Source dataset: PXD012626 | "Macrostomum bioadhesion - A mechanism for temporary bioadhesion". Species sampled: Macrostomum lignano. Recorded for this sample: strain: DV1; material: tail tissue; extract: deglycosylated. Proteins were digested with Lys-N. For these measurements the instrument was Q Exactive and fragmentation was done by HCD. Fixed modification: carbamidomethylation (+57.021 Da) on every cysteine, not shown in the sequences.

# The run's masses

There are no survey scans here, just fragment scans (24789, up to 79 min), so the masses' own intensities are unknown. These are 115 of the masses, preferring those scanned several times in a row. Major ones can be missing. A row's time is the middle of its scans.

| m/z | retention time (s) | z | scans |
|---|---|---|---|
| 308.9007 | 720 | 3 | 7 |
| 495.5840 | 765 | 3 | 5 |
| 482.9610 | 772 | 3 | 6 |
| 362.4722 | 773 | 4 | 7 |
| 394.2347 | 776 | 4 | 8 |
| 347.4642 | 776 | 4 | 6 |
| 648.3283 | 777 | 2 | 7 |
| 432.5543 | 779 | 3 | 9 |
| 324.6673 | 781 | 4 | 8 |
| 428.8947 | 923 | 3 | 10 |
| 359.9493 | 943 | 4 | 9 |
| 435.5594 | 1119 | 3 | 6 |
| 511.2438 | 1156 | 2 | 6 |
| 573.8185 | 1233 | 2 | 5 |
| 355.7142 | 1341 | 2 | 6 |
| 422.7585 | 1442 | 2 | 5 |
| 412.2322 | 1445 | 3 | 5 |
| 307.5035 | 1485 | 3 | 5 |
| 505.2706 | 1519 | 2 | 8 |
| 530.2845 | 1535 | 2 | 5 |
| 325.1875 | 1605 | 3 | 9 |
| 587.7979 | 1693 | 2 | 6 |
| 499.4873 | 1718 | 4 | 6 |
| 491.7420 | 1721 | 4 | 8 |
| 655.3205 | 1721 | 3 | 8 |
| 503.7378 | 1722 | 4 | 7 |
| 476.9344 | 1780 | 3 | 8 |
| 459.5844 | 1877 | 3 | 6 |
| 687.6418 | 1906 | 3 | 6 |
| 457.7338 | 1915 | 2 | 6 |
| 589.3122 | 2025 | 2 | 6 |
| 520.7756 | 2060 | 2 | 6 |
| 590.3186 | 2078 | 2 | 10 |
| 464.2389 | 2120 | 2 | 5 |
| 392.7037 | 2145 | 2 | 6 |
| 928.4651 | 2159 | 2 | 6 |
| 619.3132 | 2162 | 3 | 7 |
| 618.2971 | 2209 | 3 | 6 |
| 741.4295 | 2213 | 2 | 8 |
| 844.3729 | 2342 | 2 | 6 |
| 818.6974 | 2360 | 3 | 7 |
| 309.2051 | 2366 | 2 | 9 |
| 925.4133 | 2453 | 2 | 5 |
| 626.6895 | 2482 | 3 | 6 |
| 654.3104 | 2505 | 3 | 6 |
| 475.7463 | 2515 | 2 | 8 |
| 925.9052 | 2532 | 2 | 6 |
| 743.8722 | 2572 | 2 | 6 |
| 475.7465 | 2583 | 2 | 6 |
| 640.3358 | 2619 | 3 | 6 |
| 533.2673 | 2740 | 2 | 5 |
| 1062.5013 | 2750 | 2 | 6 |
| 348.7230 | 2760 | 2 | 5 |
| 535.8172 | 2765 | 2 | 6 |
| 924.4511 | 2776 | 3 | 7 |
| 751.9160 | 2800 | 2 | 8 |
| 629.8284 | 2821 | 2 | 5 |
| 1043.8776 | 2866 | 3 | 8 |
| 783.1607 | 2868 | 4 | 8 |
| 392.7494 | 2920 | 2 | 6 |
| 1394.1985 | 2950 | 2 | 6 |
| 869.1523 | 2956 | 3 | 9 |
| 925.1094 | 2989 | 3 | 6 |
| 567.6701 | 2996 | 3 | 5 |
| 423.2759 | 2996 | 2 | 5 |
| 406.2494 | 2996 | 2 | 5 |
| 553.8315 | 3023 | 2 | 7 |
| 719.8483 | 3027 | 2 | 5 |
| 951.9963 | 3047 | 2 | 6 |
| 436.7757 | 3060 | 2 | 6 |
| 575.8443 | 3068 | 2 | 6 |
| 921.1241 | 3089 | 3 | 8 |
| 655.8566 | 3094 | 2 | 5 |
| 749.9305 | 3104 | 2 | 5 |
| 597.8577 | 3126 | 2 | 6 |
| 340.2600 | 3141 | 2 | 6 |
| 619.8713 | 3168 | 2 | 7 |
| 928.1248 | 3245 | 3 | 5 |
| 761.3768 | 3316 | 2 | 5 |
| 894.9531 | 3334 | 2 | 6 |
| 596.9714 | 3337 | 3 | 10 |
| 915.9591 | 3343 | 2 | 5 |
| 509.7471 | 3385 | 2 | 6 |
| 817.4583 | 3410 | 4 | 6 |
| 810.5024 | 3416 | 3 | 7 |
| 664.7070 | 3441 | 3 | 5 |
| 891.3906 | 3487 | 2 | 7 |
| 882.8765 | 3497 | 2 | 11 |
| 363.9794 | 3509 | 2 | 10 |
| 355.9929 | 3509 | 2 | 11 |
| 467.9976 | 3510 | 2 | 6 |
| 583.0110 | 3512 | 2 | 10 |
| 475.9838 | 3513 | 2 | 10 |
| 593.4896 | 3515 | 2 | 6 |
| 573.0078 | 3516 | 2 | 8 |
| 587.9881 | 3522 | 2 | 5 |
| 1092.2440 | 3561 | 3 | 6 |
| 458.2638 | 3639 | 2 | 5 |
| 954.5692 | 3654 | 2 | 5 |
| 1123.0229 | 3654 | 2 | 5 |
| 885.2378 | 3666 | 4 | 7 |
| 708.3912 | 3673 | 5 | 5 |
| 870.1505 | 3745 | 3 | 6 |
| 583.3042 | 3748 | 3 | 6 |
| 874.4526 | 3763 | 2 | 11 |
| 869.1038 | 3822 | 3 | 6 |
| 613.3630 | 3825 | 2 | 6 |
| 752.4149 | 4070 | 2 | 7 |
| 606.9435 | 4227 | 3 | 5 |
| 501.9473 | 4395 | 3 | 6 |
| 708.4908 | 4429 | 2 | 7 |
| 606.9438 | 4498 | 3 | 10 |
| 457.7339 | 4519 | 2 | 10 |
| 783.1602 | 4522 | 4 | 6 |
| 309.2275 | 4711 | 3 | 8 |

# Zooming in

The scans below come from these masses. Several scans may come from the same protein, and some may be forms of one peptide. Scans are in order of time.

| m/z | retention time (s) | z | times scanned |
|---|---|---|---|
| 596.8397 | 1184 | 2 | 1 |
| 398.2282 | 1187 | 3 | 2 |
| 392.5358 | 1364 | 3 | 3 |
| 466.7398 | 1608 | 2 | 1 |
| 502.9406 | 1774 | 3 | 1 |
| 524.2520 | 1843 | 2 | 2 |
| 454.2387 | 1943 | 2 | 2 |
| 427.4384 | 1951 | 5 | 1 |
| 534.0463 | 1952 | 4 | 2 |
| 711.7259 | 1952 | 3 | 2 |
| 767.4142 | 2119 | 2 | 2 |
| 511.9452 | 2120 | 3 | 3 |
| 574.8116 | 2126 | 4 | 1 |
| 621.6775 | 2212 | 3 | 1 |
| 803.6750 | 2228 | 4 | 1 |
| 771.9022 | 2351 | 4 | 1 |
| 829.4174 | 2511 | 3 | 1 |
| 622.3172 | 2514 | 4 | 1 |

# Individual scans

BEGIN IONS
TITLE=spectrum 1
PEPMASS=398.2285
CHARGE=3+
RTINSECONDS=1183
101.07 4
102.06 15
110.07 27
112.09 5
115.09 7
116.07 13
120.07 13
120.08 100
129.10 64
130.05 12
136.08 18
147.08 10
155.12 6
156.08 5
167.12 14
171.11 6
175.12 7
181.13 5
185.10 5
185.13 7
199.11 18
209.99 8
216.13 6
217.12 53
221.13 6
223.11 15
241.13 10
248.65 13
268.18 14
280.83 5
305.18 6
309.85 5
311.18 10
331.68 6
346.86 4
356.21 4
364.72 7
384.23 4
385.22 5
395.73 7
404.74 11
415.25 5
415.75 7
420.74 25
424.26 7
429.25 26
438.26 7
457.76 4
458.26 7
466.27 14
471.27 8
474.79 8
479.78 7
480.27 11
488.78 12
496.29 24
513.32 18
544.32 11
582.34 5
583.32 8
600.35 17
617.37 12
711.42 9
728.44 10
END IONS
Best hit: KRLDSKFTPT
Probability: 99%
Source protein: Dynein light chain (BOX15_Mlig021901g2, A0A267GS77)
Identified fragments: 102.06 y(1)-H2O, 112.09 R-NH3 immonium, 120.07 y(1), 120.08 F immonium, 199.11 y(2)-H2O, 216.13 internal-SK, 217.12 y(2), 248.65 b(4)-NH3++, 268.18 b(2)-NH3, 331.68 y(6)-H2O++, 356.21 b(6)-NH3++, 364.72 b(6)++, 385.22 internal-RLD, 429.25 b(7)-H2O++, 438.26 b(7)++, 479.78 b(8)-H2O++, 480.27 b(8)-NH3++, 488.78 b(8)++, 496.29 b(4)-NH3, 513.32 b(4), 582.34 b(5)-H2O, 583.32 b(5)-NH3, 600.35 b(5), 711.42 b(6)-NH3, 728.44 b(6)

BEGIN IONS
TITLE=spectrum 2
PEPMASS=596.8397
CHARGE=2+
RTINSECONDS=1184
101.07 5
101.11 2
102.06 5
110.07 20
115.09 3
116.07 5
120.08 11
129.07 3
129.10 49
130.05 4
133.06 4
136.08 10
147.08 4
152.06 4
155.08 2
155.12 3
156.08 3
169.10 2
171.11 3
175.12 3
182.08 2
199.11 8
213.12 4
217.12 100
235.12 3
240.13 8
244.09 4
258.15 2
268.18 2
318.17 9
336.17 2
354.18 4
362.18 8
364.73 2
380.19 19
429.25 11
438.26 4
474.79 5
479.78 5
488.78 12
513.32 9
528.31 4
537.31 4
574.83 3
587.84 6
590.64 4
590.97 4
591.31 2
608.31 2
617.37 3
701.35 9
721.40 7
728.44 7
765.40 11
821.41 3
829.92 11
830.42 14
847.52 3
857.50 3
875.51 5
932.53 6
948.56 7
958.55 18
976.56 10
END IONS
Same neutral mass as scan 1, at another charge and at about the same time. Recurring here: that scan's b(4), b(6), b(6)++, b(7)++, b(8)++ and y(2).
Best hit: KRLDSKFTPT
Probability: 99%
Source protein: Dynein light chain (BOX15_Mlig021901g2, A0A267GS77)
Identified fragments: 101.11 a(1), 102.06 y(1)-H2O, 120.08 F immonium, 199.11 y(2)-H2O, 217.12 y(2), 268.18 b(2)-NH3, 318.17 y(3), 364.73 b(6)++, 429.25 b(7)-H2O++, 438.26 b(7)++, 479.78 b(8)-H2O++, 488.78 b(8)++, 513.32 b(4), 528.31 b(9)-H2O++, 537.31 b(9)++, 587.84 precursor-H2O++, 728.44 b(6), 847.52 a(7), 857.50 b(7)-H2O, 875.51 b(7), 948.56 a(8), 958.55 b(8)-H2O, 976.56 b(8)

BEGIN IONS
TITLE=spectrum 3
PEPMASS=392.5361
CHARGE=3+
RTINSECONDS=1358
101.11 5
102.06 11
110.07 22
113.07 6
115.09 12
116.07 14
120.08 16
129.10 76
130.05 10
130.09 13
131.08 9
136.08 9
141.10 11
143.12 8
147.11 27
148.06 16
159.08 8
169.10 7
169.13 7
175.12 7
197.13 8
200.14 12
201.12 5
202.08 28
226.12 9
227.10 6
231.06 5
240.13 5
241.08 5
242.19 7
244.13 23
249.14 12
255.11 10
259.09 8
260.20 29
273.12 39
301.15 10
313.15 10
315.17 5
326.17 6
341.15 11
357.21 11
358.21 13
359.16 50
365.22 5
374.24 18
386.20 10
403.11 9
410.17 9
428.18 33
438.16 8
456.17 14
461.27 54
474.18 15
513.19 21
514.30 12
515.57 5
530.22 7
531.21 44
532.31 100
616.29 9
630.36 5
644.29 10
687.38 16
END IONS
Best hit: KDDDGIASNLK
Probability: 99%
Source protein: Dynein light chain (BOX15_Mlig021901g2, A0A267GS77)
Identified fragments: 101.11 a(1), 129.10 y(1)-H2O, 130.09 y(1)-NH3, 131.08 internal-AS-CO, 147.11 y(1), 159.08 internal-AS, 202.08 internal-SN, 226.12 b(2)-H2O, 227.10 b(2)-NH3, 231.06 internal-DD, 242.19 y(2)-H2O, 244.13 b(2), 255.11 internal-ASN-H2O, 260.20 y(2), 273.12 internal-ASN, 315.17 internal-SNL, 341.15 b(3)-H2O, 357.21 y(3)-NH3, 359.16 b(3), 374.24 y(3), 386.20 internal-IASN, 403.11 internal-DDDG, 456.17 b(4)-H2O, 461.27 y(4), 474.18 b(4), 513.19 b(5)-H2O, 514.30 y(5)-H2O, 531.21 b(5), 532.31 y(5), 616.29 a(6), 644.29 b(6)

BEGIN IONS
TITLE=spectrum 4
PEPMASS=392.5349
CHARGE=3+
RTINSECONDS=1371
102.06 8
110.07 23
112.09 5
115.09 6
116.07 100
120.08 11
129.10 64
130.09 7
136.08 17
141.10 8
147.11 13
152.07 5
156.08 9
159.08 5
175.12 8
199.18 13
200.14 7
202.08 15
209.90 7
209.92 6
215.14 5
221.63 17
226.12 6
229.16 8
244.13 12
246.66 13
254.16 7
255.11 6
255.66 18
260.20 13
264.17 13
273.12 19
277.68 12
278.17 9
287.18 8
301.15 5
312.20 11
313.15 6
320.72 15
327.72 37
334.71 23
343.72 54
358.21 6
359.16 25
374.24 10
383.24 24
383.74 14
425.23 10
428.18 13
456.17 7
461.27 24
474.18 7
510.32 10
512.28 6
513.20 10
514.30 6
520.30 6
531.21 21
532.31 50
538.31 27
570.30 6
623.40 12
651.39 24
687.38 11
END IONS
The same precursor as scan 3 and at about the same time. Shared peaks include scan 3's b(3), b(4), b(5), y(1), y(2), y(3), y(4) and y(5).
Best hit: KDDDGIASNLK
Probability: 99%
Source protein: Dynein light chain (BOX15_Mlig021901g2, A0A267GS77)
Identified fragments: 129.10 y(1)-H2O, 130.09 y(1)-NH3, 147.11 y(1), 226.12 b(2)-H2O, 244.13 b(2), 255.11 internal-ASN-H2O, 260.20 y(2), 273.12 internal-ASN, 359.16 b(3), 374.24 y(3), 456.17 b(4)-H2O, 461.27 y(4), 474.18 b(4), 513.20 b(5)-H2O, 514.30 y(5)-H2O, 531.21 b(5), 532.31 y(5)

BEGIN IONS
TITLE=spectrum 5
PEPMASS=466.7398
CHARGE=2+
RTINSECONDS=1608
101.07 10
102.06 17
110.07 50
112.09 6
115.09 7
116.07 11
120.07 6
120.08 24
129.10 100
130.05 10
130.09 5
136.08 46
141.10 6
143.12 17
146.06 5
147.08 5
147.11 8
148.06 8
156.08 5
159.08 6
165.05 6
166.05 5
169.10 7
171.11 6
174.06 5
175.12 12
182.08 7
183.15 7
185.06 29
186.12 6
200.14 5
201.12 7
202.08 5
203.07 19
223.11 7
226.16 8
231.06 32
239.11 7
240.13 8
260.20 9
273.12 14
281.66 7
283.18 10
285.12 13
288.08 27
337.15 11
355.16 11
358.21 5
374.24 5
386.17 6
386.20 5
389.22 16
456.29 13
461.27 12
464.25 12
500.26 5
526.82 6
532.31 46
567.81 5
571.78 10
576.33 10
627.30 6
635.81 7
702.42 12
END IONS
Compared with scan 4, the neutral mass is about 243.12 Da lighter. Shared peaks include that scan's y(1), y(2), y(3), y(4) and y(5). Shifted by that mass: that scan's b(4) to 231.06 (b(2) here), b(5) to 288.08 (b(3) here).
Best hit: DDGIASNLK
Probability: 99%
Source protein: Dynein light chain (BOX15_Mlig021901g2, A0A267GS77)
Identified fragments: 129.10 y(1)-H2O, 130.09 y(1)-NH3, 147.11 y(1), 203.07 a(2), 231.06 b(2), 260.20 y(2), 273.12 internal-ASN, 288.08 b(3), 374.24 y(3), 386.20 internal-IASN, 461.27 y(4), 532.31 y(5), 702.42 y(7)

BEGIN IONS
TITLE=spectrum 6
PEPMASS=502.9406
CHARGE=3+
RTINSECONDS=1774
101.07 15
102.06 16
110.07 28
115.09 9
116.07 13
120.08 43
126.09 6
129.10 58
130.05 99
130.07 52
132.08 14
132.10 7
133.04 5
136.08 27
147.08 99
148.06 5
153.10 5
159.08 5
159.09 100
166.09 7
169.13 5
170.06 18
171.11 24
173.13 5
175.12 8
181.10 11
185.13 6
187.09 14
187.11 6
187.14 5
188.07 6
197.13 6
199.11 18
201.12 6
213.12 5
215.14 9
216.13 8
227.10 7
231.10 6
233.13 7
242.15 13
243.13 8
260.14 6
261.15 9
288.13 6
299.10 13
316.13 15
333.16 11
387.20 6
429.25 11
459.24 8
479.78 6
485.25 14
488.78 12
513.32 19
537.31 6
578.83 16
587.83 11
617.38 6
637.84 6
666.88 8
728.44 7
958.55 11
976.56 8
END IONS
Against scan 2, the neutral mass is about 314.14 Da heavier. Shared peaks include scan 2's b(4), b(6), b(8), b(8)++ and b(9)++.
Best hit: KRLDSKFTPTWQ
Probability: 99%
Source protein: Dynein light chain (BOX15_Mlig021901g2, A0A267GS77)
Identified fragments: 101.07 Q immonium, 120.08 F immonium, 130.05 y(1)-NH3, 147.08 y(1), 159.09 W immonium, 171.11 internal-TP-CO, 181.10 internal-TP-H2O, 199.11 internal-TP, 216.13 internal-SK, 260.14 internal-TW-CO, 288.13 internal-TW, 316.13 y(2)-NH3, 333.16 y(2), 429.25 b(7)-H2O++, 479.78 b(8)-H2O++, 488.78 b(8)++, 513.32 b(4), 537.31 b(9)++, 578.83 b(10)-H2O++, 587.83 b(10)++, 728.44 b(6), 958.55 b(8)-H2O, 976.56 b(8)

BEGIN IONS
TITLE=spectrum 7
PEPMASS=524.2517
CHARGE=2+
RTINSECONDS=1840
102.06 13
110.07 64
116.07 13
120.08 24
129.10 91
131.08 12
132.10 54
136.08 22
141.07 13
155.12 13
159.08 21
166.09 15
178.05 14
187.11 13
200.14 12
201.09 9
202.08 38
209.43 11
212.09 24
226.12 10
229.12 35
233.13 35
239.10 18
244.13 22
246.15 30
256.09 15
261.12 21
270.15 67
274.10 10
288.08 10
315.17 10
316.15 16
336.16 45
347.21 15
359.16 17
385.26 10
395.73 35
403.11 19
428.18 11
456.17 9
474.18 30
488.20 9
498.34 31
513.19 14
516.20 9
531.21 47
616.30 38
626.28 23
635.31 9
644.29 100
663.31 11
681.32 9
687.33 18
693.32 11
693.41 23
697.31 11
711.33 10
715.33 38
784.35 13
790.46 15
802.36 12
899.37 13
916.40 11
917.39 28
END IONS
Against scan 4, the neutral mass is about 128.09 Da lighter. Shared peaks include that scan's b(2), b(3), b(4) and b(5). Shifted by that mass: scan 4's y(2) to 132.10 (y(1) here), y(3) to 246.15 (y(2) here).
Best hit: KDDDGIASNL
Probability: 99%
Source protein: Dynein light chain (BOX15_Mlig021901g2, A0A267GS77)
Identified fragments: 132.10 y(1), 226.12 b(2)-H2O, 229.12 y(2)-NH3, 244.13 b(2), 246.15 y(2), 288.08 internal-DDG, 315.17 y(3)-H2O, 316.15 y(3)-NH3, 359.16 b(3), 403.11 internal-DDDG, 456.17 b(4)-H2O, 474.18 b(4), 513.19 b(5)-H2O, 531.21 b(5), 616.30 a(6), 626.28 b(6)-H2O, 644.29 b(6), 687.33 a(7), 697.31 b(7)-H2O, 715.33 b(7), 784.35 b(8)-H2O, 802.36 b(8), 899.37 b(9)-NH3, 916.40 b(9)

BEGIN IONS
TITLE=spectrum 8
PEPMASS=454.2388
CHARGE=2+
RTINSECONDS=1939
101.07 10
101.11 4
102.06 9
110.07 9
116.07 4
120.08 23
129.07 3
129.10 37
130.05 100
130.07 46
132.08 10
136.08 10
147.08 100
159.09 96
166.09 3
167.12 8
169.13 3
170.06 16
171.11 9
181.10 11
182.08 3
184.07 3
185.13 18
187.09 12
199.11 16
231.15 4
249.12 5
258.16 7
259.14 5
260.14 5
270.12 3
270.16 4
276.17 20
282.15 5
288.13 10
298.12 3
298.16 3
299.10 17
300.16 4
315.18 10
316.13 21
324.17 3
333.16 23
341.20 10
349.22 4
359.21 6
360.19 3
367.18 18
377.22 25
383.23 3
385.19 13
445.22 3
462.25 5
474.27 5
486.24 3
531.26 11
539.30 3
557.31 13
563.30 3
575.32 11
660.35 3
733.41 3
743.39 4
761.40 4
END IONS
Relative to scan 6, the neutral mass is about 599.34 Da lighter. The peaks in common include that scan's y(1) and y(2). Shifted by that mass: scan 6's b(8) to 377.22 (b(3) here).
Best hit: KFTPTWQ
Probability: 99%
Source protein: Dynein light chain (BOX15_Mlig021901g2, A0A267GS77)
Identified fragments: 101.07 Q immonium, 101.11 a(1), 120.08 F immonium, 129.07 y(1)-H2O, 130.05 y(1)-NH3, 147.08 y(1), 159.09 W immonium, 171.11 internal-TP-CO, 181.10 internal-TP-H2O, 199.11 internal-TP, 249.12 internal-FT, 258.16 b(2)-H2O, 259.14 b(2)-NH3, 260.14 internal-TW-CO, 270.12 internal-TW-H2O, 276.17 b(2), 282.15 internal-TPT-H2O, 288.13 internal-TW, 300.16 internal-TPT, 316.13 y(2)-NH3, 333.16 y(2), 349.22 a(3), 359.21 b(3)-H2O, 360.19 b(3)-NH3, 367.18 internal-PTW-H2O, 377.22 b(3), 385.19 internal-PTW, 474.27 b(4), 486.24 internal-TPTW, 531.26 y(4), 557.31 b(5)-H2O, 575.32 b(5), 733.41 a(6), 743.39 b(6)-H2O, 761.40 b(6)

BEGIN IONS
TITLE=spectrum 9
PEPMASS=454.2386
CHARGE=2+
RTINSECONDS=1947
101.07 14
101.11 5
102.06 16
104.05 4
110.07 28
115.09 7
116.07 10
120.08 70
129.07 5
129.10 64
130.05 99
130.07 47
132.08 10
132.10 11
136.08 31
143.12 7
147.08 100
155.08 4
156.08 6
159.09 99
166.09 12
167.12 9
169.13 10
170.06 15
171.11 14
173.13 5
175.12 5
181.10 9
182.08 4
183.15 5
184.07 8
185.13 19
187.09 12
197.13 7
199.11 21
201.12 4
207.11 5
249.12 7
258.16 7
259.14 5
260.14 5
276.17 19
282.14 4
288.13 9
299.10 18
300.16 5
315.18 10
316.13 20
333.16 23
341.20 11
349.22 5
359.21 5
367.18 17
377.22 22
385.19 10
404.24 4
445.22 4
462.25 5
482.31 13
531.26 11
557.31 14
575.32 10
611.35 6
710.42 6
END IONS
The same precursor as scan 8 and at about the same time. Shared peaks include that scan's b(2), b(3), b(5), y(1), y(2) and y(4).
Best hit: KFTPTWQ
Probability: 98%
Source protein: Dynein light chain (BOX15_Mlig021901g2, A0A267GS77)
Identified fragments: 101.07 Q immonium, 101.11 a(1), 120.08 F immonium, 129.07 y(1)-H2O, 130.05 y(1)-NH3, 147.08 y(1), 159.09 W immonium, 171.11 internal-TP-CO, 181.10 internal-TP-H2O, 199.11 internal-TP, 249.12 internal-FT, 258.16 b(2)-H2O, 259.14 b(2)-NH3, 260.14 internal-TW-CO, 276.17 b(2), 282.14 internal-TPT-H2O, 288.13 internal-TW, 300.16 internal-TPT, 316.13 y(2)-NH3, 333.16 y(2), 349.22 a(3), 359.21 b(3)-H2O, 367.18 internal-PTW-H2O, 377.22 b(3), 385.19 internal-PTW, 531.26 y(4), 557.31 b(5)-H2O, 575.32 b(5)

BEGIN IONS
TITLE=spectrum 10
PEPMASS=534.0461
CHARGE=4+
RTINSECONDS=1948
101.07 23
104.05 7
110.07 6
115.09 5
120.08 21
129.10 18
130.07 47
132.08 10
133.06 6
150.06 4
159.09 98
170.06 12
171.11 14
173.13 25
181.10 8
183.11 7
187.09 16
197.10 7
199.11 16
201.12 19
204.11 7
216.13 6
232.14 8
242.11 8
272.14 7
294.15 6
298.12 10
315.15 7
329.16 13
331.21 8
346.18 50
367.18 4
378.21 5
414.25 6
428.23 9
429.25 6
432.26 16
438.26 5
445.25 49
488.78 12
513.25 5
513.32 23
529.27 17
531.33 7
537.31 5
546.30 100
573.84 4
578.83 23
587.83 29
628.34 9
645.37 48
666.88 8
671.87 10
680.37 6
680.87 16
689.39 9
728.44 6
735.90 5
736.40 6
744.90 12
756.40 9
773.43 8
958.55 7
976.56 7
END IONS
Relative to scan 6, the neutral mass is about 626.36 Da heavier. Recurring here: scan 6's b(4), b(6), b(8), b(8)++, b(9)++ and b(10)++. Moved by the same mass: scan 6's y(1) to 773.43 (y(7) here).
Best hit: KRLDSKFTPTWQVTVGRN
Probability: 99%
Source protein: Dynein light chain (BOX15_Mlig021901g2, A0A267GS77)
Identified fragments: 101.07 Q immonium, 120.08 F immonium, 133.06 y(1), 159.09 W immonium, 171.11 internal-TP-CO, 173.13 internal-VT-CO, 181.10 internal-TP-H2O, 183.11 internal-VT-H2O, 199.11 internal-TP, 201.12 internal-VT, 216.13 internal-SK, 272.14 y(2)-NH3, 315.15 internal-WQ, 329.16 y(3)-NH3, 346.18 y(3), 378.21 y(7)-H2O++, 414.25 internal-TVGR, 428.23 y(4)-NH3, 429.25 b(7)-H2O++, 438.26 b(7)++, 445.25 y(4), 488.78 b(8)++, 513.25 internal-PTWQ, 513.32 b(4), 529.27 y(5)-NH3, 537.31 b(9)++, 546.30 y(5), 578.83 b(10)-H2O++, 587.83 b(10)++, 628.34 y(6)-NH3, 645.37 y(6), 671.87 b(11)-H2O++, 680.87 b(11)++, 728.44 b(6), 735.90 b(12)-H2O++, 736.40 b(12)-NH3++, 744.90 b(12)++, 756.40 y(7)-NH3, 773.43 y(7), 958.55 b(8)-H2O, 976.56 b(8)

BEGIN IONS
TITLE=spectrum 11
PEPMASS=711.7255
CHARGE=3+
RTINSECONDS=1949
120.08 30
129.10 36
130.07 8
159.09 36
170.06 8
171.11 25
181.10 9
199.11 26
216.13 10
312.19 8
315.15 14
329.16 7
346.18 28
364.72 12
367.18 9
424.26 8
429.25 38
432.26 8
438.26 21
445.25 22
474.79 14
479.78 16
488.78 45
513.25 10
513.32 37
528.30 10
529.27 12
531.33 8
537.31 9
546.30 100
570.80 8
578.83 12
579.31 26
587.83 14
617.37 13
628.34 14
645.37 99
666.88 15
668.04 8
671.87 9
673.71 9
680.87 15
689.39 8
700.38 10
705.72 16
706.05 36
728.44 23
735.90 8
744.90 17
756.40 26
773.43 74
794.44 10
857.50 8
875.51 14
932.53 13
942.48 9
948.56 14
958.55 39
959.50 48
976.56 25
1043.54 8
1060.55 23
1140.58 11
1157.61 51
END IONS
Same neutral mass as scan 10, at another charge and at about the same time. Recurring here: scan 10's b(10)++, b(11)++, b(12)++, y(3), y(4), y(5), y(6) and y(7).
Best hit: KRLDSKFTPTWQVTVGRN
Probability: 99%
Source protein: Dynein light chain (BOX15_Mlig021901g2, A0A267GS77)
Identified fragments: 120.08 F immonium, 159.09 W immonium, 171.11 internal-TP-CO, 181.10 internal-TP-H2O, 199.11 internal-TP, 216.13 internal-SK, 315.15 internal-WQ, 329.16 y(3)-NH3, 346.18 y(3), 364.72 b(6)++, 429.25 b(7)-H2O++, 438.26 b(7)++, 445.25 y(4), 479.78 b(8)-H2O++, 488.78 b(8)++, 513.25 internal-PTWQ, 513.32 b(4), 528.30 b(9)-H2O++, 529.27 y(5)-NH3, 537.31 b(9)++, 546.30 y(5), 570.80 y(10)-NH3++, 578.83 b(10)-H2O++, 579.31 y(10)++, 587.83 b(10)++, 628.34 y(6)-NH3, 645.37 y(6), 671.87 b(11)-H2O++, 680.87 b(11)++, 705.72 precursor-H2O+++, 706.05 precursor-NH3+++, 728.44 b(6), 735.90 b(12)-H2O++, 744.90 b(12)++, 756.40 y(7)-NH3, 773.43 y(7), 794.44 b(13)++, 857.50 b(7)-H2O, 875.51 b(7), 942.48 y(8)-NH3, 948.56 a(8), 958.55 b(8)-H2O, 959.50 y(8), 976.56 b(8), 1060.55 y(9), 1140.58 y(10)-NH3, 1157.61 y(10)

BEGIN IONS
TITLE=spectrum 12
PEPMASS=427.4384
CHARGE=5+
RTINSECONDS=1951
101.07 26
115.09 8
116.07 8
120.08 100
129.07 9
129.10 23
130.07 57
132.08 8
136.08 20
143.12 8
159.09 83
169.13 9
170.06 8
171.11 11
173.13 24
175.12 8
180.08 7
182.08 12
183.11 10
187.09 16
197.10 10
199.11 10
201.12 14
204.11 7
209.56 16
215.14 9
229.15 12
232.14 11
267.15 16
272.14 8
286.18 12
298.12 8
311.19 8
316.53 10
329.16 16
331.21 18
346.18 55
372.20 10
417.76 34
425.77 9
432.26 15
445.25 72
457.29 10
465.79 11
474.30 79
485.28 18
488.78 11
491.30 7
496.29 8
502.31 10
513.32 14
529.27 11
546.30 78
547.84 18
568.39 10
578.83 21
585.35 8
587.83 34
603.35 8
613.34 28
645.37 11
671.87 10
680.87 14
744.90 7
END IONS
Same neutral mass as scan 10, in a different charge state and at about the same time. Shared peaks include that scan's b(8)++, b(10)++, b(11)++, b(12)++, y(3), y(4), y(5) and y(6).
Best hit: KRLDSKFTPTWQVTVGRN
Probability: 90%
Source protein: Dynein light chain (BOX15_Mlig021901g2, A0A267GS77)
Identified fragments: 101.07 Q immonium, 120.08 F immonium, 159.09 W immonium, 171.11 internal-TP-CO, 173.13 internal-VT-CO, 183.11 internal-VT-H2O, 199.11 internal-TP, 201.12 internal-VT, 272.14 y(2)-NH3, 329.16 y(3)-NH3, 346.18 y(3), 445.25 y(4), 488.78 b(8)++, 496.29 b(4)-NH3, 513.32 b(4), 529.27 y(5)-NH3, 546.30 y(5), 578.83 b(10)-H2O++, 587.83 b(10)++, 645.37 y(6), 671.87 b(11)-H2O++, 680.87 b(11)++, 744.90 b(12)++

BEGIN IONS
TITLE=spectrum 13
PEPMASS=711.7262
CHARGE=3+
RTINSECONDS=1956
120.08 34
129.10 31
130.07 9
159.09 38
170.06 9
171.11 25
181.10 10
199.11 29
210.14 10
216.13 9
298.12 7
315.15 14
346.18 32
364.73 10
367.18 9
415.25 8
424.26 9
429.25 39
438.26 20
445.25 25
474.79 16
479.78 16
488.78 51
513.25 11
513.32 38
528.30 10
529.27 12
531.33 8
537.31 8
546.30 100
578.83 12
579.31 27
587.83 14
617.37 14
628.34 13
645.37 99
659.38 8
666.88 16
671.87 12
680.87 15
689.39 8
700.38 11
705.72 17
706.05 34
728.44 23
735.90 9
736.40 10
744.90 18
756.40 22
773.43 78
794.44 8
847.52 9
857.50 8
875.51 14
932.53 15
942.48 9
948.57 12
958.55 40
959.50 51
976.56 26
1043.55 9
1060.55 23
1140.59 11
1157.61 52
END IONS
The same neutral mass as scan 12, in a different charge state and at about the same time. Shared peaks include that scan's b(8)++, b(10)++, b(11)++, b(12)++, y(3), y(4), y(5) and y(6).
Best hit: KRLDSKFTPTWQVTVGRN
Probability: 99%
Source protein: Dynein light chain (BOX15_Mlig021901g2, A0A267GS77)
Identified fragments: 120.08 F immonium, 159.09 W immonium, 171.11 internal-TP-CO, 181.10 internal-TP-H2O, 199.11 internal-TP, 216.13 internal-SK, 315.15 internal-WQ, 346.18 y(3), 364.73 b(6)++, 429.25 b(7)-H2O++, 438.26 b(7)++, 445.25 y(4), 479.78 b(8)-H2O++, 488.78 b(8)++, 513.25 internal-PTWQ, 513.32 b(4), 528.30 b(9)-H2O++, 529.27 y(5)-NH3, 537.31 b(9)++, 546.30 y(5), 578.83 b(10)-H2O++, 579.31 y(10)++, 587.83 b(10)++, 628.34 y(6)-NH3, 645.37 y(6), 671.87 b(11)-H2O++, 680.87 b(11)++, 705.72 precursor-H2O+++, 706.05 precursor-NH3+++, 728.44 b(6), 735.90 b(12)-H2O++, 736.40 b(12)-NH3++, 744.90 b(12)++, 756.40 y(7)-NH3, 773.43 y(7), 794.44 b(13)++, 847.52 a(7), 857.50 b(7)-H2O, 875.51 b(7), 942.48 y(8)-NH3, 948.57 a(8), 958.55 b(8)-H2O, 959.50 y(8), 976.56 b(8), 1060.55 y(9), 1140.59 y(10)-NH3, 1157.61 y(10)

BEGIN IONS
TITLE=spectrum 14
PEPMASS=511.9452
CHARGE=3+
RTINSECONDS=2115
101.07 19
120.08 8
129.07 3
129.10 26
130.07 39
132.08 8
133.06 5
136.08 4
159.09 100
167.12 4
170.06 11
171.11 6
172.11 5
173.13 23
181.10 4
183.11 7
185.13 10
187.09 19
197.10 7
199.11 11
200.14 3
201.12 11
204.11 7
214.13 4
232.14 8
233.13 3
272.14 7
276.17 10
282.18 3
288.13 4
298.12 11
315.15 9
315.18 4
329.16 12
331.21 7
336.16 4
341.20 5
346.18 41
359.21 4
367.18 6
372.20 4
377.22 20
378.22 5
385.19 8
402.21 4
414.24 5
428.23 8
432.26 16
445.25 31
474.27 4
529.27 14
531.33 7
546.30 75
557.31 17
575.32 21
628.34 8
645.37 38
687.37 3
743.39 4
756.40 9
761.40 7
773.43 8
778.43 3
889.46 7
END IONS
Relative to scan 11, the neutral mass is about 599.34 Da lighter. The peaks in common include scan 11's y(3), y(4), y(5), y(6) and y(7). Shifted by that mass: that scan's b(7) to 276.17 (b(2) here), b(8) to 377.22 (b(3) here).
Best hit: KFTPTWQVTVGRN
Probability: 99%
Source protein: Dynein light chain (BOX15_Mlig021901g2, A0A267GS77)
Identified fragments: 101.07 Q immonium, 120.08 F immonium, 133.06 y(1), 159.09 W immonium, 171.11 internal-TP-CO, 173.13 internal-VT-CO, 181.10 internal-TP-H2O, 183.11 internal-VT-H2O, 199.11 internal-TP, 201.12 internal-VT, 214.13 internal-GR, 272.14 y(2)-NH3, 276.17 b(2), 288.13 internal-TW, 315.15 internal-WQ, 329.16 y(3)-NH3, 346.18 y(3), 359.21 b(3)-H2O, 367.18 internal-PTW-H2O, 372.20 b(6)-H2O++, 377.22 b(3), 385.19 internal-PTW, 414.24 internal-TVGR, 428.23 y(4)-NH3, 445.25 y(4), 474.27 b(4), 529.27 y(5)-NH3, 546.30 y(5), 557.31 b(5)-H2O, 575.32 b(5), 628.34 y(6)-NH3, 645.37 y(6), 743.39 b(6)-H2O, 756.40 y(7)-NH3, 761.40 b(6), 773.43 y(7), 889.46 b(7)

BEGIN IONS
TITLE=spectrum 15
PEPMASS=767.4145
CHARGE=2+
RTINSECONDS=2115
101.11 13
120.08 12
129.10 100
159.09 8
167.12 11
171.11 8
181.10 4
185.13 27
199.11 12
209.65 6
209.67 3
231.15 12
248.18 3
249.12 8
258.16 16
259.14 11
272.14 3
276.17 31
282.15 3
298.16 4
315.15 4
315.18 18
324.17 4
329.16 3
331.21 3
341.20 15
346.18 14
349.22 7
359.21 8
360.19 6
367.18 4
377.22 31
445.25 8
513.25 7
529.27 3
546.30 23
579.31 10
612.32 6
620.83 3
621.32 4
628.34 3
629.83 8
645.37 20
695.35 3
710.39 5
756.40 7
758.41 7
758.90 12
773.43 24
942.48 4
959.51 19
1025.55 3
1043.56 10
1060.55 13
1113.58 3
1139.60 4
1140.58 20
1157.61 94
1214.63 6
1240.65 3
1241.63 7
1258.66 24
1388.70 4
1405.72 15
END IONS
Same neutral mass as scan 14, at another charge and at about the same time. The peaks in common include scan 14's b(2), b(3), y(3), y(4), y(5), y(6) and y(7).
Best hit: KFTPTWQVTVGRN
Probability: 99%
Source protein: Dynein light chain (BOX15_Mlig021901g2, A0A267GS77)
Identified fragments: 101.11 a(1), 120.08 F immonium, 159.09 W immonium, 171.11 internal-TP-CO, 181.10 internal-TP-H2O, 199.11 internal-TP, 248.18 a(2), 249.12 internal-FT, 258.16 b(2)-H2O, 259.14 b(2)-NH3, 272.14 y(2)-NH3, 276.17 b(2), 315.15 internal-WQ, 329.16 y(3)-NH3, 346.18 y(3), 349.22 a(3), 359.21 b(3)-H2O, 360.19 b(3)-NH3, 377.22 b(3), 445.25 y(4), 513.25 internal-PTWQ, 529.27 y(5)-NH3, 546.30 y(5), 579.31 y(10)++, 612.32 internal-PTWQV, 620.83 y(11)-H2O++, 621.32 y(11)-H2O++ iso1, 628.34 y(6)-NH3, 629.83 y(11)++, 645.37 y(6), 756.40 y(7)-NH3, 758.41 precursor-H2O++, 758.90 precursor-NH3++, 773.43 y(7), 942.48 y(8)-NH3, 959.51 y(8), 1060.55 y(9), 1139.60 y(10)-H2O, 1140.58 y(10)-NH3, 1157.61 y(10), 1240.65 y(11)-H2O, 1241.63 y(11)-NH3, 1258.66 y(11), 1388.70 y(12)-NH3, 1405.72 y(12)

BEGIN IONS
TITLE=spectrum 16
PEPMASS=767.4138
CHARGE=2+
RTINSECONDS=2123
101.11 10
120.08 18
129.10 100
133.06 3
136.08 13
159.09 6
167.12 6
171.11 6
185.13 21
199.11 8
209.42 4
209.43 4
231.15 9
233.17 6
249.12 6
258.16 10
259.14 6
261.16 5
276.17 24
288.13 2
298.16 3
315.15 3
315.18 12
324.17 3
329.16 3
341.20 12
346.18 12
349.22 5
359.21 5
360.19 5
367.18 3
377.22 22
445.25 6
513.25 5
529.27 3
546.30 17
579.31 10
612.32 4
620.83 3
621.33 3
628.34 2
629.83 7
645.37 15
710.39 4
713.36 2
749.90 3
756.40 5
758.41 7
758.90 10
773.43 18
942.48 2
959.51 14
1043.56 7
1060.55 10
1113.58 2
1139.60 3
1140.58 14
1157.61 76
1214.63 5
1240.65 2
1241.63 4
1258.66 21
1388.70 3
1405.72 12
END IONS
Same neutral mass as scan 14, in a different charge state and at about the same time. Shared peaks include scan 14's b(2), b(3), y(1), y(3), y(4), y(5), y(6) and y(7).
Best hit: KFTPTWQVTVGRN
Probability: 99%
Source protein: Dynein light chain (BOX15_Mlig021901g2, A0A267GS77)
Identified fragments: 101.11 a(1), 120.08 F immonium, 133.06 y(1), 159.09 W immonium, 171.11 internal-TP-CO, 199.11 internal-TP, 249.12 internal-FT, 258.16 b(2)-H2O, 259.14 b(2)-NH3, 276.17 b(2), 288.13 internal-TW, 315.15 internal-WQ, 329.16 y(3)-NH3, 346.18 y(3), 349.22 a(3), 359.21 b(3)-H2O, 360.19 b(3)-NH3, 377.22 b(3), 445.25 y(4), 513.25 internal-PTWQ, 529.27 y(5)-NH3, 546.30 y(5), 579.31 y(10)++, 612.32 internal-PTWQV, 620.83 y(11)-H2O++, 621.33 y(11)-H2O++ iso1, 628.34 y(6)-NH3, 629.83 y(11)++, 645.37 y(6), 713.36 internal-PTWQVT, 756.40 y(7)-NH3, 758.41 precursor-H2O++, 758.90 precursor-NH3++, 773.43 y(7), 942.48 y(8)-NH3, 959.51 y(8), 1060.55 y(9), 1139.60 y(10)-H2O, 1140.58 y(10)-NH3, 1157.61 y(10), 1240.65 y(11)-H2O, 1241.63 y(11)-NH3, 1258.66 y(11), 1388.70 y(12)-NH3, 1405.72 y(12)

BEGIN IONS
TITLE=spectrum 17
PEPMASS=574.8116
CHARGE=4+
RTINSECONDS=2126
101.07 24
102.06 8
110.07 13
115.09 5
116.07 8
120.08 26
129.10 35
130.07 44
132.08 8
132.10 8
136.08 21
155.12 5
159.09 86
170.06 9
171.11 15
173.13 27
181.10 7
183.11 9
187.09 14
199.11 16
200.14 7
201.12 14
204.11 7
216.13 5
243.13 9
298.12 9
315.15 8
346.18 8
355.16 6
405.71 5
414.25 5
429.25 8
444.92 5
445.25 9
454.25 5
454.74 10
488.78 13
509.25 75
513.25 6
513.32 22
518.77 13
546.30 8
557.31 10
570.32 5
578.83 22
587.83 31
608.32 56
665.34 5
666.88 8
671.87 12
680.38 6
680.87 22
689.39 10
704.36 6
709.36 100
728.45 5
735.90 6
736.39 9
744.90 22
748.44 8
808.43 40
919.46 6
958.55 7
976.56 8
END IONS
Relative to scan 13, the neutral mass is about 163.06 Da heavier. The peaks in common include that scan's b(4), b(6), b(8), b(8)++, b(10)++, b(11)++ and b(12)++. Shifted by that mass: that scan's y(3) to 509.25 (y(4) here), y(4) to 608.32 (y(5) here), y(5) to 709.36 (y(6) here), y(6) to 808.43 (y(7) here).
Best hit: KRLDSKFTPTWQVTVGRNY
Probability: 99%
Source protein: Dynein light chain (BOX15_Mlig021901g2, A0A267GS77)
Identified fragments: 101.07 Q immonium, 120.08 F immonium, 136.08 Y immonium, 159.09 W immonium, 171.11 internal-TP-CO, 173.13 internal-VT-CO, 181.10 internal-TP-H2O, 183.11 internal-VT-H2O, 199.11 internal-TP, 201.12 internal-VT, 216.13 internal-SK, 315.15 internal-WQ, 346.18 y(6)-H2O++, 414.25 internal-TVGR, 429.25 b(7)-H2O++, 454.25 b(11)+++, 488.78 b(8)++, 509.25 y(4), 513.25 internal-PTWQ, 513.32 b(4), 578.83 b(10)-H2O++, 587.83 b(10)++, 608.32 y(5), 671.87 b(11)-H2O++, 680.87 b(11)++, 709.36 y(6), 728.45 b(6), 735.90 b(12)-H2O++, 736.39 b(12)-NH3++, 744.90 b(12)++, 808.43 y(7), 919.46 y(8)-NH3, 958.55 b(8)-H2O, 976.56 b(8)

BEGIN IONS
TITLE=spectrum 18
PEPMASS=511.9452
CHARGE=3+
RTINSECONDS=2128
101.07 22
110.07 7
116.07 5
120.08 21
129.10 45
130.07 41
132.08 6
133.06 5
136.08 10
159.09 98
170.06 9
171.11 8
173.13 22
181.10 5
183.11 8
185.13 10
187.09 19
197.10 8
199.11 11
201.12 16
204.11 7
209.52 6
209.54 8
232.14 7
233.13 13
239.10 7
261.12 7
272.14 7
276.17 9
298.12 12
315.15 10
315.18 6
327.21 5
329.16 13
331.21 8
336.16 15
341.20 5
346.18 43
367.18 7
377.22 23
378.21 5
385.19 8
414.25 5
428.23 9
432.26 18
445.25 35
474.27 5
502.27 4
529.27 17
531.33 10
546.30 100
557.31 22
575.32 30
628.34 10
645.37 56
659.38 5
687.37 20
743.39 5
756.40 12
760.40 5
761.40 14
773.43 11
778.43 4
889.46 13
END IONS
Same precursor as scan 14 and at about the same time. The peaks in common include that scan's b(6), b(7), y(1), y(3), y(4), y(5), y(6) and y(7).
Best hit: KFTPTWQVTVGRN
Probability: 99%
Source protein: Dynein light chain (BOX15_Mlig021901g2, A0A267GS77)
Identified fragments: 101.07 Q immonium, 120.08 F immonium, 133.06 y(1), 159.09 W immonium, 171.11 internal-TP-CO, 173.13 internal-VT-CO, 181.10 internal-TP-H2O, 183.11 internal-VT-H2O, 199.11 internal-TP, 201.12 internal-VT, 272.14 y(2)-NH3, 276.17 b(2), 315.15 internal-WQ, 329.16 y(3)-NH3, 346.18 y(3), 367.18 internal-PTW-H2O, 377.22 b(3), 378.21 y(7)-H2O++, 385.19 internal-PTW, 414.25 internal-TVGR, 428.23 y(4)-NH3, 445.25 y(4), 474.27 b(4), 529.27 y(5)-NH3, 546.30 y(5), 557.31 b(5)-H2O, 575.32 b(5), 628.34 y(6)-NH3, 645.37 y(6), 743.39 b(6)-H2O, 756.40 y(7)-NH3, 761.40 b(6), 773.43 y(7), 889.46 b(7)

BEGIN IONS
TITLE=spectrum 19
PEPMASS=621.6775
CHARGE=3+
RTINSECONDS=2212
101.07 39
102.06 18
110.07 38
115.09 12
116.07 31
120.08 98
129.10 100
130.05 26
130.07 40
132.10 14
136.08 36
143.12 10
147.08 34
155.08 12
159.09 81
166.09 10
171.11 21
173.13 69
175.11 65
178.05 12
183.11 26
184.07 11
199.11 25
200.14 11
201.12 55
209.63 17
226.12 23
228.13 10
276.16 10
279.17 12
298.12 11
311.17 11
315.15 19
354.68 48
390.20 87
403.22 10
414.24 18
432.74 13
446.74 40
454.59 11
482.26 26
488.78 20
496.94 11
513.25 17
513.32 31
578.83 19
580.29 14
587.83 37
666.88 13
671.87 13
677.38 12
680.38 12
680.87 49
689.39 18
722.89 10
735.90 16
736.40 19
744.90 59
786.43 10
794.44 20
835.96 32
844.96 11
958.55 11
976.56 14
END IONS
Compared with scan 11, this peptide measures about 270.14 Da lighter. Recurring here: that scan's b(4), b(8), b(8)++, b(10)++, b(11)++, b(12)++ and b(13)++. Shifted by that mass: scan 11's y(4) to 175.11 (y(2) here), y(5) to 276.16 (y(3) here).
Best hit: KRLDSKFTPTWQVTVG
Probability: 90%
Source protein: Dynein light chain (BOX15_Mlig021901g2, A0A267GS77)
Identified fragments: 101.07 Q immonium, 120.08 F immonium, 159.09 W immonium, 175.11 y(2), 276.16 y(3), 488.78 b(8)++, 513.25 internal-PTWQ, 513.32 b(4), 578.83 b(10)-H2O++, 587.83 b(10)++, 671.87 b(11)-H2O++, 680.87 b(11)++, 735.90 b(12)-H2O++, 736.40 b(12)-NH3++, 744.90 b(12)++, 794.44 b(13)++, 835.96 b(14)-H2O++, 844.96 b(14)++, 958.55 b(8)-H2O, 976.56 b(8)

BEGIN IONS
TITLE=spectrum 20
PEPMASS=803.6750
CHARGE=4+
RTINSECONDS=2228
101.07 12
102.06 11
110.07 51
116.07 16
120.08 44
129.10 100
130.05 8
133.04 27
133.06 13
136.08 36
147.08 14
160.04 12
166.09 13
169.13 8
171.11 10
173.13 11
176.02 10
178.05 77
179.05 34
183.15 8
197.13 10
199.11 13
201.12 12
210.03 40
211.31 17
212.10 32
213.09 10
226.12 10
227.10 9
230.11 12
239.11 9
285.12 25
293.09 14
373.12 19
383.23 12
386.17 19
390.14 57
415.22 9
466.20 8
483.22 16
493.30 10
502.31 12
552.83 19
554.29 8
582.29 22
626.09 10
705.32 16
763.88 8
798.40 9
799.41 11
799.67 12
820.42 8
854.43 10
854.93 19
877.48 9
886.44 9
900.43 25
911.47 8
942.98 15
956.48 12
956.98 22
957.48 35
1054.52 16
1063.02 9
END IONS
Best hit: KKRLDSKFTPTWQVTVGRNYASYVTHE
Probability: 60%
Other contenders: none of these (40%)
Source protein: Dynein light chain (BOX15_Mlig021901g2, A0A267GS77), if the peptide is right
Identified fragments: 101.07 Q immonium, 102.06 E immonium, 110.07 H immonium, 120.08 F immonium, 129.10 b(2)++, 130.05 y(1)-H2O, 136.08 Y immonium, 285.12 y(2), 386.17 y(3), 493.30 b(8)-H2O++, 502.31 b(8)++, 552.83 b(9)++, 798.40 y(14)++, 799.41 precursor-NH3++++, 799.67 precursor-NH3++++ iso1, 1054.52 y(18)++

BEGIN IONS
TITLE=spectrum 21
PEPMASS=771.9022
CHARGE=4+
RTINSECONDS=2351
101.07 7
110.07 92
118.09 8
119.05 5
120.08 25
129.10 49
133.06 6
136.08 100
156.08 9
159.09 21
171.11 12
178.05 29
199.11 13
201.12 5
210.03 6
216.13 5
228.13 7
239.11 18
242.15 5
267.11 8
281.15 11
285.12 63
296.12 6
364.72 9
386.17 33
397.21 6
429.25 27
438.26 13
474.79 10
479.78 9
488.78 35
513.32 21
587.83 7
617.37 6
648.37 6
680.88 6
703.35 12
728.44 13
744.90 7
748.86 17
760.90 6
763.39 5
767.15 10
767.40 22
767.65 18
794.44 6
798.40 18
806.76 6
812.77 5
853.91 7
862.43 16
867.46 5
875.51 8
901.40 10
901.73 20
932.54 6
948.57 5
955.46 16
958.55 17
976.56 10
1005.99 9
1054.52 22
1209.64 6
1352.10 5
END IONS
Best hit: KRLDSKFTPTWQVTVGRNYASYVTHE isolated at M+1
Probability: 90%
Source protein: Dynein light chain (BOX15_Mlig021901g2, A0A267GS77)
Identified fragments: 101.07 Q immonium, 110.07 H immonium, 120.08 F immonium, 136.08 Y immonium, 159.09 W immonium, 171.11 internal-TP-CO, 199.11 internal-TP, 201.12 internal-VT, 216.13 internal-SK, 228.13 internal-QV, 239.11 internal-TH, 267.11 y(2)-H2O, 285.12 y(2), 364.72 b(6)++, 386.17 y(3), 429.25 b(7)-H2O++, 438.26 b(7)++, 479.78 b(8)-H2O++, 488.78 b(8)++, 513.32 b(4), 587.83 b(10)++, 680.88 b(11)++, 703.35 y(18)+++, 728.44 b(6), 744.90 b(12)++, 748.86 y(13)++, 767.15 precursor-H2O++++, 767.40 precursor-NH3++++, 767.65 precursor-NH3++++ iso1, 794.44 b(13)++, 798.40 y(14)++, 812.77 b(21)+++, 853.91 y(15)-NH3++, 862.43 y(15)++, 875.51 b(7), 948.57 a(8), 955.46 y(16)++, 958.55 b(8)-H2O, 976.56 b(8), 1005.99 y(17)++, 1054.52 y(18)++, 1209.64 b(21)-H2O++

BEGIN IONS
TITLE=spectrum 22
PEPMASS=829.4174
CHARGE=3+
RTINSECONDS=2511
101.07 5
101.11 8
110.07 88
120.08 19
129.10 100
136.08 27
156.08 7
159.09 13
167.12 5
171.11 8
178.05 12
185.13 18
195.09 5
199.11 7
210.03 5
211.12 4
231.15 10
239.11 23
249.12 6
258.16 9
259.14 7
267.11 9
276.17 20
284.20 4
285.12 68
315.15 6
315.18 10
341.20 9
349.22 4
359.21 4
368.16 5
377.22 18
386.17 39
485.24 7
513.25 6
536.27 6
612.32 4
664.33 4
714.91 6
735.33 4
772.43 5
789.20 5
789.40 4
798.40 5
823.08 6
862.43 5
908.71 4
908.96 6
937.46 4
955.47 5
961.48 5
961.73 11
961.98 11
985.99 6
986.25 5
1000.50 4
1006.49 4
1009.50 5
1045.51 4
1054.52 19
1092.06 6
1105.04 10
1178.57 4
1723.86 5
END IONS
Best hit: KFTPTWQVTVGRNYASYVTHE isolated at M+2
Probability: 99%
Source protein: Dynein light chain (BOX15_Mlig021901g2, A0A267GS77)
Identified fragments: 101.07 Q immonium, 101.11 a(1), 110.07 H immonium, 120.08 F immonium, 136.08 Y immonium, 159.09 W immonium, 171.11 internal-TP-CO, 199.11 internal-TP, 211.12 internal-TH-CO, 239.11 internal-TH, 249.12 internal-FT, 258.16 b(2)-H2O, 259.14 b(2)-NH3, 267.11 y(2)-H2O, 276.17 b(2), 285.12 y(2), 315.15 internal-WQ, 349.22 a(3), 359.21 b(3)-H2O, 368.16 y(3)-H2O, 377.22 b(3), 386.17 y(3), 485.24 y(4), 513.25 internal-PTWQ, 612.32 internal-PTWQV, 735.33 y(6), 789.40 y(14)-H2O++, 798.40 y(14)++, 823.08 precursor-NH3+++, 862.43 y(15)++, 955.47 y(16)++, 1000.50 b(17)++, 1045.51 y(18)-H2O++, 1054.52 y(18)++, 1092.06 b(19)-NH3++, 1105.04 y(19)++, 1178.57 y(20)++

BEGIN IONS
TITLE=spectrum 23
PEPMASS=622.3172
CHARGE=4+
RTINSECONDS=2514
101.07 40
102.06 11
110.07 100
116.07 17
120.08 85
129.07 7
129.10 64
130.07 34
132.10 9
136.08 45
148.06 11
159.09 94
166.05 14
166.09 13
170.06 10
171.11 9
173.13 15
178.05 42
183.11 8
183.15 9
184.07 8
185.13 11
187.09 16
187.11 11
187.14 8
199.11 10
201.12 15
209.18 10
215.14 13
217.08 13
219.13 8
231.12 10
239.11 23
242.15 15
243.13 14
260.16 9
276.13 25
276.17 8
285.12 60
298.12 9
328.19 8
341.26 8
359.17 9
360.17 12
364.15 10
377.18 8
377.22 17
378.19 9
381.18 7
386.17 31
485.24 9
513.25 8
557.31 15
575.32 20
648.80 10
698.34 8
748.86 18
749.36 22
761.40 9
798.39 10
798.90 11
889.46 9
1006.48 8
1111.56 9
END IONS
Best hit: KFTPTWQVTVGRNYASYVTHE isolated at M+2
Probability: 99%
Source protein: Dynein light chain (BOX15_Mlig021901g2, A0A267GS77)
Identified fragments: 101.07 Q immonium, 102.06 E immonium, 110.07 H immonium, 120.08 F immonium, 136.08 Y immonium, 148.06 y(1), 159.09 W immonium, 171.11 internal-TP-CO, 173.13 internal-VT-CO, 183.11 internal-VT-H2O, 199.11 internal-TP, 201.12 internal-VT, 239.11 internal-TH, 276.17 b(2), 285.12 y(2), 377.22 b(3), 386.17 y(3), 485.24 y(4), 513.25 internal-PTWQ, 557.31 b(5)-H2O, 575.32 b(5), 648.80 y(11)++, 698.34 y(12)++, 748.86 y(13)++, 749.36 y(13)++ iso1, 761.40 b(6), 798.39 y(14)++, 798.90 y(14)++ iso1, 889.46 b(7)

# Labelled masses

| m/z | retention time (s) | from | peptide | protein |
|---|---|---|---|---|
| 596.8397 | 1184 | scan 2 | KRLDSKFTPT | Dynein light chain (A0A267GS77) |
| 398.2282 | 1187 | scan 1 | KRLDSKFTPT | Dynein light chain (A0A267GS77) |
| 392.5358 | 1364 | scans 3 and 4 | KDDDGIASNLK | Dynein light chain (A0A267GS77) |
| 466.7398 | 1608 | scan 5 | DDGIASNLK | Dynein light chain (A0A267GS77) |
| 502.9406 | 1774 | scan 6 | KRLDSKFTPTWQ | Dynein light chain (A0A267GS77) |
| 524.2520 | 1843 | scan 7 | KDDDGIASNL | Dynein light chain (A0A267GS77) |
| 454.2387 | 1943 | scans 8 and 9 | KFTPTWQ | Dynein light chain (A0A267GS77) |
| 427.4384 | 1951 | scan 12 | KRLDSKFTPTWQVTVGRN | Dynein light chain (A0A267GS77) |
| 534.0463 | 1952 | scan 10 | KRLDSKFTPTWQVTVGRN | Dynein light chain (A0A267GS77) |
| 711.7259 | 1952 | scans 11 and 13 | KRLDSKFTPTWQVTVGRN | Dynein light chain (A0A267GS77) |
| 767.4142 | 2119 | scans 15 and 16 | KFTPTWQVTVGRN | Dynein light chain (A0A267GS77) |
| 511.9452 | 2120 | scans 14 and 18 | KFTPTWQVTVGRN | Dynein light chain (A0A267GS77) |
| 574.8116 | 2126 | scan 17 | KRLDSKFTPTWQVTVGRNY | Dynein light chain (A0A267GS77) |
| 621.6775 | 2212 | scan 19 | KRLDSKFTPTWQVTVG | Dynein light chain (A0A267GS77) |
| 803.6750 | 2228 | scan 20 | KKRLDSKFTPTWQVTVGRNYASYVTHE (uncertain) | Dynein light chain (A0A267GS77), if the peptide is right |
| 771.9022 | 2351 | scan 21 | KRLDSKFTPTWQVTVGRNYASYVTHE isolated at M+1 | Dynein light chain (A0A267GS77) |
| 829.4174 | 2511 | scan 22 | KFTPTWQVTVGRNYASYVTHE isolated at M+2 | Dynein light chain (A0A267GS77) |
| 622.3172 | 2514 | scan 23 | KFTPTWQVTVGRNYASYVTHE isolated at M+2 | Dynein light chain (A0A267GS77) |

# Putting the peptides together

- Scans 1, 2, 3, 4, 5, 6, 7, 8, 9, 10, 11, 12, 13, 14, 15, 16, 17, 18, 19, 21, 22 and 23: 12 peptides of Dynein light chain (BOX15_Mlig021901g2, A0A267GS77). These scans cover residues 53-89 of its 110 residues. Scan 20 may belong here too.